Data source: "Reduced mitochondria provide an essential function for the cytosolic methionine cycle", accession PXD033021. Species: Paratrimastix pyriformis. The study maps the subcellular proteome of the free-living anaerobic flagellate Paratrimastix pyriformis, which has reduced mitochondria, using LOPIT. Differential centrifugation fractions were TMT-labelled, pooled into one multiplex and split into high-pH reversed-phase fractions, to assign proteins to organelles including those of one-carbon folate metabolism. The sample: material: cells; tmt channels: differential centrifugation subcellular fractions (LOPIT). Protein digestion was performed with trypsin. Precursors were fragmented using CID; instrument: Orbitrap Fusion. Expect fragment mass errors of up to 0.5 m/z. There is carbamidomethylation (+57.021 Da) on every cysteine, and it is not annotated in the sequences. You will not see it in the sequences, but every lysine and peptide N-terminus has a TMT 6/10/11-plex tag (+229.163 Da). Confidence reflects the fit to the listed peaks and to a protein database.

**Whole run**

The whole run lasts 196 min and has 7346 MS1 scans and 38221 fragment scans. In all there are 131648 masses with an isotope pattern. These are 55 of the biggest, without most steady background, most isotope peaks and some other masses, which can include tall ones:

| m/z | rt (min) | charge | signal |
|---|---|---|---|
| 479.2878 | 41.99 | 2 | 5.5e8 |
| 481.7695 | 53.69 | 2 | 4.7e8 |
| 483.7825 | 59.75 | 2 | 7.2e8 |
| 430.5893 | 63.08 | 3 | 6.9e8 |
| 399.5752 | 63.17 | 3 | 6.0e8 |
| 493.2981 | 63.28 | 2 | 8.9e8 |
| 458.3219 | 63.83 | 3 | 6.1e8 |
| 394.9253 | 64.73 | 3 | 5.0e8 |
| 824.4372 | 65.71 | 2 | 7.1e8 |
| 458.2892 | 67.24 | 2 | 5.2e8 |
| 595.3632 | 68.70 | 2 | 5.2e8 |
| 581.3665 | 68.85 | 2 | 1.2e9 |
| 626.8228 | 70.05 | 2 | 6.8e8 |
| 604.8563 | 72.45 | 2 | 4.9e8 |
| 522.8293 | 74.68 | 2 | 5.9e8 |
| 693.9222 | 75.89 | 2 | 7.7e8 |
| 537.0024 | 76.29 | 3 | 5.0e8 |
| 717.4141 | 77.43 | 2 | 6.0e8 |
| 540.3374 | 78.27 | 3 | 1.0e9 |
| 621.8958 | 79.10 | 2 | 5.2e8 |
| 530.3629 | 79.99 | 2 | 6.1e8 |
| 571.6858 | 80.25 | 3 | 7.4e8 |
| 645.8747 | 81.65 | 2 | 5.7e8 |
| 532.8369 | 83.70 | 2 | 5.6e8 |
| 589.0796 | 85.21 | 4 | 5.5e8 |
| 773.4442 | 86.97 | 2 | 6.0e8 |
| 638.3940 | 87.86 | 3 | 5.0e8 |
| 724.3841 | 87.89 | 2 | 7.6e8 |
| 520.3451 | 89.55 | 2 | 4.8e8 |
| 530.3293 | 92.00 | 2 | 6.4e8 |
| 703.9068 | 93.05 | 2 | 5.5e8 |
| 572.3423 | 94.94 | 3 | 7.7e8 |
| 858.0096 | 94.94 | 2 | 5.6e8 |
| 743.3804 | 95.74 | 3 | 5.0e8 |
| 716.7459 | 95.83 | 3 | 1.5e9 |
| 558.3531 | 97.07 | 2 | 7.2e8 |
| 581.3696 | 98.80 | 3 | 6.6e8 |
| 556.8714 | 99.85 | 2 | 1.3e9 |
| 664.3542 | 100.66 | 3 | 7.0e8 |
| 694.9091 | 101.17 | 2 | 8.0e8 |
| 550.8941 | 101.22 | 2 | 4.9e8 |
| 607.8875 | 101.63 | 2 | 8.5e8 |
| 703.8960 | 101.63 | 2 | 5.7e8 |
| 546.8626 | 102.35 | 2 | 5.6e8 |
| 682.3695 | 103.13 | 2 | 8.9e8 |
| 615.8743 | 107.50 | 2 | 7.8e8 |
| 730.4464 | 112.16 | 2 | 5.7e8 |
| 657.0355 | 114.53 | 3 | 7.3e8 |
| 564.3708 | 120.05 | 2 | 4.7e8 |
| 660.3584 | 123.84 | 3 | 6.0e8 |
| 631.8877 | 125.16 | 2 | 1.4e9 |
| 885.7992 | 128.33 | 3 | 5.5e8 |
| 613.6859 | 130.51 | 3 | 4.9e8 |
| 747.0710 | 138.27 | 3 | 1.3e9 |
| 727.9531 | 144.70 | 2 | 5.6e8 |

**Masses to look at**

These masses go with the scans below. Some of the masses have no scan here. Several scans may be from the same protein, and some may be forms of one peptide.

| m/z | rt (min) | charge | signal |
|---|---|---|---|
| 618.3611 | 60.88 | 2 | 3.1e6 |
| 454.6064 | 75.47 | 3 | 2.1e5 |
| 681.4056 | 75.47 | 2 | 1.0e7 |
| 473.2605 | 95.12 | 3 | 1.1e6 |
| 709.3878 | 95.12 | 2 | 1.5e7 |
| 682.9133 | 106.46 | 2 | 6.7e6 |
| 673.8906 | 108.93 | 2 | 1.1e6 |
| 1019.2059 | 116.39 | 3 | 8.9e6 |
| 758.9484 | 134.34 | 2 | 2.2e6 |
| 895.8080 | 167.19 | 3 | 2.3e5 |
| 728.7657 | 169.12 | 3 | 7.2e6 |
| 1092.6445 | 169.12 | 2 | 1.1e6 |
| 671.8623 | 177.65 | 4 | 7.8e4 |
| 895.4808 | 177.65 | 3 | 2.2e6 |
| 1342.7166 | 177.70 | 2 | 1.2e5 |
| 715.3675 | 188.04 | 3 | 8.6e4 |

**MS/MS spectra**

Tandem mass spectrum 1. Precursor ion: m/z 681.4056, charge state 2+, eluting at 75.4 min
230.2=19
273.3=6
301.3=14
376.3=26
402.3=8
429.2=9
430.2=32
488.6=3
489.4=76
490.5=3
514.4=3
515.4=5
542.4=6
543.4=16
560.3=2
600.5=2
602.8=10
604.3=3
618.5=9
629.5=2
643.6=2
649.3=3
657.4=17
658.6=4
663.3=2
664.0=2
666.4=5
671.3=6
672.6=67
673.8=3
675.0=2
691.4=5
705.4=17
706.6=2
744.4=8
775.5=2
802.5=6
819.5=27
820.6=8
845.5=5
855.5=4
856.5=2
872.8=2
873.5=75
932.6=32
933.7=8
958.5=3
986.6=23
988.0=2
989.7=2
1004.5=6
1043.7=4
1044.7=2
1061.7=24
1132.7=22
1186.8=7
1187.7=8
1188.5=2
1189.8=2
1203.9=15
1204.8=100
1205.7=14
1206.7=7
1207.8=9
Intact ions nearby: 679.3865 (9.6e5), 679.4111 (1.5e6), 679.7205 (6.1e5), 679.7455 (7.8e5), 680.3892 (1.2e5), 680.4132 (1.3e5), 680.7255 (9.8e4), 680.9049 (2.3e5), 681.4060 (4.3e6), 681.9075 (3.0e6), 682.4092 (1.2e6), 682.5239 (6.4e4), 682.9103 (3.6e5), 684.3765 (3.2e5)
Fragment matches:
376.3,y1
489.4,y2
691.4,y4
820.6,y5
1061.7,y7
301.3,b1
429.2,b2
542.4,b3
873.5,b6
986.6,b7
802.5,y5-H2O
1043.7,y7-H2O
855.5,b6-H2O
273.3,a1
514.4,a3
845.5,a6
958.5,a7
672.6,prec-H2O++
490.5,y2 isotope
Peptide call: AQIESDLK 0.99
From: Short chain dehydrogenase (PAPYR_1400, A0ABQ8UXV2)

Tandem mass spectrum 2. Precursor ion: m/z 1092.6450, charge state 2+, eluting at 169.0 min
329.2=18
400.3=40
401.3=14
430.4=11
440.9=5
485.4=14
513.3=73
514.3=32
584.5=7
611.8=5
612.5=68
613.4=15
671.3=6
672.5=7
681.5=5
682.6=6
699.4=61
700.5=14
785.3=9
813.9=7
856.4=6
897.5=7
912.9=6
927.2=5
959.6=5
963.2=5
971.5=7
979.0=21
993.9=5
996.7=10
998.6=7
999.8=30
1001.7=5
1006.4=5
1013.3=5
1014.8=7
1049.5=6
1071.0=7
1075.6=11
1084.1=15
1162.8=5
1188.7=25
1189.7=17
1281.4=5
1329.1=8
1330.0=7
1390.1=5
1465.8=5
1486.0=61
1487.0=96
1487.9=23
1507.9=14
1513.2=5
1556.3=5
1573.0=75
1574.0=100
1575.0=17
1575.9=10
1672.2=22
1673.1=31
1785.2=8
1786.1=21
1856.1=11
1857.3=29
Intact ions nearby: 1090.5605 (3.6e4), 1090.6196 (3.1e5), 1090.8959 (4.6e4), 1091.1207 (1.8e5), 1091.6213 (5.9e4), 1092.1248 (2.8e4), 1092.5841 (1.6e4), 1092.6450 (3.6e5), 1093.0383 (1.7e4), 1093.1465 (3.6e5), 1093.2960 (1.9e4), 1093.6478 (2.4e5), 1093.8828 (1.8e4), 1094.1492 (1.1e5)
Fragment matches:
430.4,y4
672.5,y6
785.3,y7
856.4,y8
1014.8,y10
1188.7,y12
1486.0,y15
1573.0,y16
1672.2,y17
1785.2,y18
1856.1,y19
329.2,b1
400.3,b2
513.3,b3
612.5,b4
699.4,b5
897.5,b7
996.7,b8
1513.2,b14
681.5,b5-H2O
682.6,b5-NH3
485.4,a3
584.5,a4
401.3,b2 isotope
514.3,b3 isotope
613.4,b4 isotope
700.5,b5 isotope
1189.7,y12 isotope
Peptide call: VALVSPTVSSASALLEALAR 0.99
From: Highly reducing polyketide synthase sdnO (PAPYR_8743, A0ABQ8UFG9)

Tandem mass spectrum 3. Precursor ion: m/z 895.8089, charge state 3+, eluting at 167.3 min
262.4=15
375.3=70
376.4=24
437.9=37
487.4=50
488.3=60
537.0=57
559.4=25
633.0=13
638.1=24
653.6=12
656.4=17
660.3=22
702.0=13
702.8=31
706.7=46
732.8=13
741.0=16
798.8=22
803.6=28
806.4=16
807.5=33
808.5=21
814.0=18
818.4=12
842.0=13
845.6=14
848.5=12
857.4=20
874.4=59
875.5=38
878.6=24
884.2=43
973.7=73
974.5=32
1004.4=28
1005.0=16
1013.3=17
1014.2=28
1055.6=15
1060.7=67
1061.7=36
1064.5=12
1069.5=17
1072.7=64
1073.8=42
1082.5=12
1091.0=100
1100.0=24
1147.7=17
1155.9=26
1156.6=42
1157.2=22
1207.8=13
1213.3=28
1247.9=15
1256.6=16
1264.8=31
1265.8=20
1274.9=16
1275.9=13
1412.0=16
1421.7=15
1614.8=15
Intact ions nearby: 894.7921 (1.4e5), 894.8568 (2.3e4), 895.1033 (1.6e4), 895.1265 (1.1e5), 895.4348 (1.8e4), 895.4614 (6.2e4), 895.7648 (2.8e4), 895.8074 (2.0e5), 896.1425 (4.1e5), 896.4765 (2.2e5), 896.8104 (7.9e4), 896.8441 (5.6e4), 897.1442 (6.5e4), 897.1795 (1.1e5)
Fragment matches:
375.3,y3
488.3,y4
559.4,y5
845.6,y8
1060.7,y11
1207.8,y12
1264.8,y13
633.0,y13++
706.7,y14++
807.5,y16++
857.4,y17++
656.4,b4
803.6,b5
874.4,b6
437.9,b6++
973.7,b7
487.4,b7++
1072.7,b8
537.0,b8++
638.1,b10++
842.0,b14++
1064.5,b19++
1100.0,b20++
741.0,y15-H2O++
1256.6,b23++ or b10-H2O
376.4,y3 isotope
875.5,b6 isotope
974.5,b7 isotope
1061.7,y11 isotope
1073.8,b8 isotope
1265.8,y13 isotope
Peptide call: TDPLFAVVN[Deamidated]SFGFGGTNATAILSR 0.90
From: Highly reducing polyketide synthase sdnO (PAPYR_8743, A0ABQ8UFG9)

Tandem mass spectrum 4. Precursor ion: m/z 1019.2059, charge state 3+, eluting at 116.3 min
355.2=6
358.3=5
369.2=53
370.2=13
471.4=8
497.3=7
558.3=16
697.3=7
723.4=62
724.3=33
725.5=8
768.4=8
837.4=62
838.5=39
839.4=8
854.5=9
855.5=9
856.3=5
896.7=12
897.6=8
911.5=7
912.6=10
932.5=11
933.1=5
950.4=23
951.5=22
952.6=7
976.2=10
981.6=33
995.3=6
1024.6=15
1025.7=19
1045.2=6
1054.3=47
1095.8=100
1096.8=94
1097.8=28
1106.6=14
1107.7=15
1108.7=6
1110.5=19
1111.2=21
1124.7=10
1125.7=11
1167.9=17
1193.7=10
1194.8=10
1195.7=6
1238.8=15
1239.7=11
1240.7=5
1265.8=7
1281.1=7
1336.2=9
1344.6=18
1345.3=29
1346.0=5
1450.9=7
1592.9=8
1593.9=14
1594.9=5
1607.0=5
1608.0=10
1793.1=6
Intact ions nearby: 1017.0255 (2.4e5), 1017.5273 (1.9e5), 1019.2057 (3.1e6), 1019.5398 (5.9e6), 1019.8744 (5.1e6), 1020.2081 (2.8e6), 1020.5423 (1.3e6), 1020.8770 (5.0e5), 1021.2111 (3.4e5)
Fragment matches:
369.2,y3
497.3,y4
723.4,y6
837.4,y7
950.4,y8
1106.6,y10
1193.7,y11
697.3,y14++
358.3,b1
471.4,b2
558.3,b3
854.5,b6
911.5,b7
1024.6,b8
1095.8,b9
1607.0,b14
896.7,b17++
1110.5,b22++
1344.6,b26++
370.2,y3 isotope
724.3,y6 isotope
838.5,y7 isotope
Peptide call: QISPQAGLAPGDEIGGAASGVINPEQPPR 0.99
From: Highly reducing polyketide synthase sdnO (PAPYR_8743, A0ABQ8UFG9)

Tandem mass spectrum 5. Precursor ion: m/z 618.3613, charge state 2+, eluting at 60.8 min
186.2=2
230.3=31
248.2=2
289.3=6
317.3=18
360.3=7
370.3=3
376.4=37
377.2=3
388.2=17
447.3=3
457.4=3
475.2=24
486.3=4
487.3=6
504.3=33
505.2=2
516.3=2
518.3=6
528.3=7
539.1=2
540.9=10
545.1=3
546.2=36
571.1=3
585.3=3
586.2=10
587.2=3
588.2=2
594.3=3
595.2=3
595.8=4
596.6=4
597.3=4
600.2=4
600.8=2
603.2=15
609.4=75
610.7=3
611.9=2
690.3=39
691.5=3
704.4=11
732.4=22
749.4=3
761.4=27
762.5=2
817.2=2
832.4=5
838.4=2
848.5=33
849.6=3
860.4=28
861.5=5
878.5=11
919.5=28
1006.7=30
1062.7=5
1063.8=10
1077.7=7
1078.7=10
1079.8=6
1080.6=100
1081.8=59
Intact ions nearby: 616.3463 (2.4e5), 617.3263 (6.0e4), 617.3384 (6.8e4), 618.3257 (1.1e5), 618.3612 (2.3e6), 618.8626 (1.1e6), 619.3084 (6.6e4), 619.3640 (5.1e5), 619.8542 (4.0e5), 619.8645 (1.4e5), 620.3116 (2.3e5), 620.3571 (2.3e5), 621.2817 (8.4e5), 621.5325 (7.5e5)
Fragment matches:
376.4,y1
504.3,y2
690.3,y3
761.4,y4
848.5,y5
919.5,y6
317.3,b1
388.2,b2
475.2,b3
546.2,b4
732.4,b5
860.4,b6
486.3,y2-H2O
487.3,y2-NH3
370.3,b2-H2O
528.3,b4-H2O
289.3,a1
360.3,a2
447.3,a3
518.3,a4
704.4,a5
832.4,a6
609.4,prec-H2O++
377.2,y1 isotope
505.2,y2 isotope
691.5,y3 isotope
762.5,y4 isotope
849.6,y5 isotope
861.5,b6 isotope
Peptide call: SASAWQK 0.99
From: Highly reducing polyketide synthase sdnO (PAPYR_8743, A0ABQ8UFG9)

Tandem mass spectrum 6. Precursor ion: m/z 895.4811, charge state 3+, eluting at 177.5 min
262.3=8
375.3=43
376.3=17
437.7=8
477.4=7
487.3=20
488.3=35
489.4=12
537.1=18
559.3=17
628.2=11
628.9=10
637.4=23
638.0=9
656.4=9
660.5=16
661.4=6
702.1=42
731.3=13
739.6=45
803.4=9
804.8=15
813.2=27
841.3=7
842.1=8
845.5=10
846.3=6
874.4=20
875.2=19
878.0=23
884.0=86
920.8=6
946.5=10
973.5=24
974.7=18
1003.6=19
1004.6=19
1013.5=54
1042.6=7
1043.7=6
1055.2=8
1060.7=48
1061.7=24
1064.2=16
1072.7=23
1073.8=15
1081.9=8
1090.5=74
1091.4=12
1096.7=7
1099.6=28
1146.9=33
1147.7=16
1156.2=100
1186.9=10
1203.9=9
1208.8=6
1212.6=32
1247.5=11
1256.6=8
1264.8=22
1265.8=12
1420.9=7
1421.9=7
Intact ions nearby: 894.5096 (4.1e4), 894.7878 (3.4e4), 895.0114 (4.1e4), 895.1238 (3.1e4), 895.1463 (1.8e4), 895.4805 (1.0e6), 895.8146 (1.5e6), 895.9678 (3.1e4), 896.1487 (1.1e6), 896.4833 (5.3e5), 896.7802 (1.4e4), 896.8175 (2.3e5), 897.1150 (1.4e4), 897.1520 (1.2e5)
Relative to scan 3, this peptide measures about 0.98 Da lighter. The peaks in common include that scan's b8, b8++, y3, y4, y5, y8, y11 and y13.
Fragment matches:
262.3,y2
375.3,y3
488.3,y4
559.3,y5
660.5,y6
845.5,y8
946.5,y9
1003.6,y10
1060.7,y11
1264.8,y13
656.4,b4
803.4,b5
874.4,b6
973.5,b7
1072.7,b8
537.1,b8++
1186.9,b9
1420.9,b11
739.6,b12++
813.2,b13++
841.3,b14++
920.8,b16++
1212.6,b22++
1042.6,y11-H2O
1256.6,b10-NH3
1146.9,b21-H2O++
489.4,y4 isotope
661.4,y6 isotope
846.3,y8 isotope
974.7,b7 isotope
1061.7,y11 isotope
1073.8,b8 isotope
1265.8,y13 isotope
1421.9,b11 isotope
Peptide call: TDPLFAVVNSFGFGGTNATAILSR 0.99
From: Highly reducing polyketide synthase sdnO (PAPYR_8743, A0ABQ8UFG9)

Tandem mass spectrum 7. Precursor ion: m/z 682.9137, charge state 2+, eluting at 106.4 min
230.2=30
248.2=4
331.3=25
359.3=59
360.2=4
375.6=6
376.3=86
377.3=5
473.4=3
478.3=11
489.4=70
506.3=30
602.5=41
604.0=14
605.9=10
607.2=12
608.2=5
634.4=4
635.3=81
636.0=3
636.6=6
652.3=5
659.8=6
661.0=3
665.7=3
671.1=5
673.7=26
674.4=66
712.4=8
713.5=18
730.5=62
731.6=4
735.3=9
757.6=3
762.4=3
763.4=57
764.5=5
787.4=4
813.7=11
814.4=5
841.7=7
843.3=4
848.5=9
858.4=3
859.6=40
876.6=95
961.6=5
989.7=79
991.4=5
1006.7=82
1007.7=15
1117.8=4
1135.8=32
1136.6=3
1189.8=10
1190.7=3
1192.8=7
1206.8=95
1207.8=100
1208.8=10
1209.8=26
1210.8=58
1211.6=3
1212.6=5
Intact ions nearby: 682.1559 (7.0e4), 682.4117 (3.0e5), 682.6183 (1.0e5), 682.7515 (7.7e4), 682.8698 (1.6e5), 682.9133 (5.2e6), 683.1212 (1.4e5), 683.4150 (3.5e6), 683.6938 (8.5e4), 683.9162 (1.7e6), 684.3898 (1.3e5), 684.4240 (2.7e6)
Fragment matches:
376.3,y1
489.4,y2
602.5,y3
730.5,y4
859.6,y5
1006.7,y6
359.3,b1
506.3,b2
635.3,b3
763.4,b4
876.6,b5
989.7,b6
713.5,y4-NH3
841.7,y5-H2O
858.4,b5-H2O
331.3,a1
478.3,a2
607.2,a3
735.3,a4
848.5,a5
961.6,a6
673.7,prec-H2O++
360.2,b1 isotope
377.3,y1 isotope
731.6,y4 isotope
764.5,b4 isotope
1007.7,y6 isotope
Peptide call: EFEQLLK 0.99
From: Short chain dehydrogenase (PAPYR_1400, A0ABQ8UXV2)

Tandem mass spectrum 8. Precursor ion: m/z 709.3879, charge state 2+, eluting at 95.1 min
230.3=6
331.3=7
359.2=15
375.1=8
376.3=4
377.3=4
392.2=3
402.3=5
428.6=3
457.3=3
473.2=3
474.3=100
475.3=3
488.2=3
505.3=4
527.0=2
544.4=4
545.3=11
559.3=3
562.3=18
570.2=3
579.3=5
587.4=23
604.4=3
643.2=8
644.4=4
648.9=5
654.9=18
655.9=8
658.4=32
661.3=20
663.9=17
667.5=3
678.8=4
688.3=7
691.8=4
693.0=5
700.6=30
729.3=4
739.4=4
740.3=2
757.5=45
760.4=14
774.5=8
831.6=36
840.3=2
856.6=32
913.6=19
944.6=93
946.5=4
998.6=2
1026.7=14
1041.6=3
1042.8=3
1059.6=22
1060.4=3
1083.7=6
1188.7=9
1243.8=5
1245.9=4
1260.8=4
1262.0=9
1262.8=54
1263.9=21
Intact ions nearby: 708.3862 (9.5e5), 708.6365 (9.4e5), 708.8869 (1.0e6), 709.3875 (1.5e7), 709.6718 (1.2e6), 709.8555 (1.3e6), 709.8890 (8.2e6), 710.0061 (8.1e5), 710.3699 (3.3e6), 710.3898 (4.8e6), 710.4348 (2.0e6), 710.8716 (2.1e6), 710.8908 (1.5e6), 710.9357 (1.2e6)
Fragment matches:
392.2,y3
505.3,y4
562.3,y5
661.3,y6
760.4,y7
831.6,y8
944.6,y9
1059.6,y10
359.2,b1
474.3,b2
587.4,b3
658.4,b4
757.5,b5
856.6,b6
913.6,b7
1026.7,b8
1083.7,b9
1243.8,b10
375.1,y3-NH3
488.2,y4-NH3
544.4,y5-H2O
545.3,y5-NH3
644.4,y6-NH3
1041.6,y10-H2O
700.6,prec-H2O++
475.3,b2 isotope
Peptide call: EDIAVVGLGCR 0.99
From: Highly reducing polyketide synthase sdnO (PAPYR_8743, A0ABQ8UFG9)

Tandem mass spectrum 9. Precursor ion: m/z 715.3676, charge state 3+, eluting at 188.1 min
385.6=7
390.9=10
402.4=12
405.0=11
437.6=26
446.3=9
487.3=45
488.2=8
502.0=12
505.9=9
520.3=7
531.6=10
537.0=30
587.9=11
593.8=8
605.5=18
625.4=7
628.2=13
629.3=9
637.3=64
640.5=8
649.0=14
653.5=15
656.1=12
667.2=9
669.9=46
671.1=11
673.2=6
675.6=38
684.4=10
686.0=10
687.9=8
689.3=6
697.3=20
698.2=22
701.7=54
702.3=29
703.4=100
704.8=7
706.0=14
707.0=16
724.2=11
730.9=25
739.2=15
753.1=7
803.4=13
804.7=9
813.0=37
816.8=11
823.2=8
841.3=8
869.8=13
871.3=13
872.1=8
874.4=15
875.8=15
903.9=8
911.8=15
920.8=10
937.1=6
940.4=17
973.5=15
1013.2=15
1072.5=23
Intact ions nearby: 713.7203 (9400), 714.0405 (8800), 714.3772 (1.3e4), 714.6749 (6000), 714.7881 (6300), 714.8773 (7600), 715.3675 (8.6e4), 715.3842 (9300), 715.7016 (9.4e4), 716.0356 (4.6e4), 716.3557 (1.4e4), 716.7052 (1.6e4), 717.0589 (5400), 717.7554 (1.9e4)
Compared with scan 6, the neutral mass is about 540.34 Da lighter. Recurring here: that scan's b5, b6, b7 and b13++. Moved by the same mass: scan 6's y11 to 520.3 (y6 here), y13 to 724.2 (y8 here).
Fragment matches:
520.3,y6
667.2,y7
724.2,y8
871.3,y9
446.3,b2
803.4,b5
874.4,b6
973.5,b7
487.3,b7++
593.8,b9++
637.3,b10++
813.0,b13++
869.8,b15++
1013.2,b18++
701.7,b11-H2O++
1072.5,y11 or b8
872.1,y9 isotope
Peptide call: TDPLFAVVNSFGFGGTNAT 0.90
From: Highly reducing polyketide synthase sdnO (PAPYR_8743, A0ABQ8UFG9)

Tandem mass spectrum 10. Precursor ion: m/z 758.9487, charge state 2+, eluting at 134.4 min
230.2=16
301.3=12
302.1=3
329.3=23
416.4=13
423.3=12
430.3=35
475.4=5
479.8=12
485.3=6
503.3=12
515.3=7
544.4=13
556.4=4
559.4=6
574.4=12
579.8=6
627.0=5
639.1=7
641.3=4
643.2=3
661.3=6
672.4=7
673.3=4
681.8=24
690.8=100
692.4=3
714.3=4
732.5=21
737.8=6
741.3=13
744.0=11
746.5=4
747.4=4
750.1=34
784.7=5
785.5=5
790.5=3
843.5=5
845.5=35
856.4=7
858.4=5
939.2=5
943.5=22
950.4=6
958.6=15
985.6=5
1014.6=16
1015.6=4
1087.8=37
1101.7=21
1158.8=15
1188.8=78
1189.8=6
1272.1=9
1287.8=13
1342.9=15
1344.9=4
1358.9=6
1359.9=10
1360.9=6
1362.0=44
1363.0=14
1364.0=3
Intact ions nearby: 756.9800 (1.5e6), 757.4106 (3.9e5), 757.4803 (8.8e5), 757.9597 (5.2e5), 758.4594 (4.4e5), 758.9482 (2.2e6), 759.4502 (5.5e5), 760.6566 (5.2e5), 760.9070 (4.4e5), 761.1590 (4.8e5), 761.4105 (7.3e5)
Against scan 2, the neutral mass is about 667.39 Da lighter. The peaks in common include that scan's b1, y4, y6, y10 and y12. Moved by the same mass: scan 2's b14 to 845.5 (b7 here).
Fragment matches:
430.3,y4
559.4,y5
672.4,y6
943.5,y9
1014.6,y10
1101.7,y11
1188.8,y12
329.3,b1
416.4,b2
503.3,b3
574.4,b4
732.5,b6
845.5,b7
958.6,b8
1087.8,b9
1158.8,b10
1342.9,b12
485.3,b3-H2O
556.4,b4-H2O
301.3,a1
475.4,a3
750.1,prec-H2O++
673.3,y6 isotope
1015.6,y10 isotope
1189.8,y12 isotope
Peptide call: VSSASALLEALAR 0.99
From: Highly reducing polyketide synthase sdnO (PAPYR_8743, A0ABQ8UFG9)

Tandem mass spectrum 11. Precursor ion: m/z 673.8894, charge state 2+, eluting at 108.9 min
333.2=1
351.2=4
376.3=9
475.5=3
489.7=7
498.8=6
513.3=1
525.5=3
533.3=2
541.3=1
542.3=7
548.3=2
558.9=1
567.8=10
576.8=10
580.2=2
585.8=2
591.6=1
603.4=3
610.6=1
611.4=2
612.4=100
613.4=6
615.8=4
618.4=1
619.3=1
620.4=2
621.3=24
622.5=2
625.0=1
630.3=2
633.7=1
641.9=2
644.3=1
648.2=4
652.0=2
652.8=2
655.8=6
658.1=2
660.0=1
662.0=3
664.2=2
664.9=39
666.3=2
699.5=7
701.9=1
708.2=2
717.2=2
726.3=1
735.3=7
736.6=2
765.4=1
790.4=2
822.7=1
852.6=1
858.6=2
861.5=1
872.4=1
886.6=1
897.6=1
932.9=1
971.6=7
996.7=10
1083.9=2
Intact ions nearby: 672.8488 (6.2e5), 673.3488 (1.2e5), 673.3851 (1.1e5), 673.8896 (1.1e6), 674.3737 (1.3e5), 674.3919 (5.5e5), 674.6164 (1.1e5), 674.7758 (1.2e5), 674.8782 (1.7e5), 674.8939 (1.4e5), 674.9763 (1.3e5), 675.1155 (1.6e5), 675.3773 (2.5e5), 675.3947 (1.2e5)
Compared with scan 2, the neutral mass is about 837.51 Da lighter. The peaks in common include scan 2's b4, b5 and b8. Moved by the same mass: scan 2's y12 to 351.2 (y4 here), y15 to 648.2 (y7 here), y16 to 735.3 (y8 here).
Fragment matches:
351.2,y4
648.2,y7
735.3,y8
612.4,b4
699.5,b5
996.7,b8
533.3,y6-H2O
664.9,prec-H2O++
613.4,b4 isotope
Peptide call: VALVSPTVSSAS 0.99
From: Highly reducing polyketide synthase sdnO (PAPYR_8743, A0ABQ8UFG9)

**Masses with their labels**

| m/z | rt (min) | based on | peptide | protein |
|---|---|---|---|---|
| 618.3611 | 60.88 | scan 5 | SASAWQK | Highly reducing polyketide synthase sdnO (A0ABQ8UFG9) |
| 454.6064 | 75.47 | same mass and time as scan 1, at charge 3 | AQIESDLK | Short chain dehydrogenase (A0ABQ8UXV2) |
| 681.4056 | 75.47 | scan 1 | AQIESDLK | Short chain dehydrogenase (A0ABQ8UXV2) |
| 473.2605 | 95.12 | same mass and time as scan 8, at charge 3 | EDIAVVGLGCR | Highly reducing polyketide synthase sdnO (A0ABQ8UFG9) |
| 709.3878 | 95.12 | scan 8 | EDIAVVGLGCR | Highly reducing polyketide synthase sdnO (A0ABQ8UFG9) |
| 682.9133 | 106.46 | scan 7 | EFEQLLK | Short chain dehydrogenase (A0ABQ8UXV2) |
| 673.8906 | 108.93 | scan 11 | VALVSPTVSSAS | Highly reducing polyketide synthase sdnO (A0ABQ8UFG9) |
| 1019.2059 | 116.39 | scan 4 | QISPQAGLAPGDEIGGAASGVINPEQPPR | Highly reducing polyketide synthase sdnO (A0ABQ8UFG9) |
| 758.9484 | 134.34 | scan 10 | VSSASALLEALAR | Highly reducing polyketide synthase sdnO (A0ABQ8UFG9) |
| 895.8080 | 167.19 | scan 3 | TDPLFAVVN[Deamidated]SFGFGGTNATAILSR | Highly reducing polyketide synthase sdnO (A0ABQ8UFG9) |
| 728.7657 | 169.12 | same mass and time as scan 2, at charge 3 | VALVSPTVSSASALLEALAR | Highly reducing polyketide synthase sdnO (A0ABQ8UFG9) |
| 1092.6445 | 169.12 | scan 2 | VALVSPTVSSASALLEALAR | Highly reducing polyketide synthase sdnO (A0ABQ8UFG9) |
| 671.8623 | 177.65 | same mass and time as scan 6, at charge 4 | TDPLFAVVNSFGFGGTNATAILSR | Highly reducing polyketide synthase sdnO (A0ABQ8UFG9) |
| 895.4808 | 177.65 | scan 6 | TDPLFAVVNSFGFGGTNATAILSR | Highly reducing polyketide synthase sdnO (A0ABQ8UFG9) |
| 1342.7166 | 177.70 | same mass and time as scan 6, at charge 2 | TDPLFAVVNSFGFGGTNATAILSR | Highly reducing polyketide synthase sdnO (A0ABQ8UFG9) |
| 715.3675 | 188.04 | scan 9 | TDPLFAVVNSFGFGGTNAT | Highly reducing polyketide synthase sdnO (A0ABQ8UFG9) |

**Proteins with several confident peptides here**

- Scans 1 and 7: 2 peptides of Short chain dehydrogenase (PAPYR_1400, A0ABQ8UXV2). These scans cover residues 157-163 and 298-305 of its 308 residues.
- Scans 2, 3, 4, 5, 6, 8, 9, 10 and 11: 8 peptides of Highly reducing polyketide synthase sdnO (PAPYR_8743, A0ABQ8UFG9). These scans cover residues 49-59, 456-479, 552-600 and 925-931 of its 3497 residues.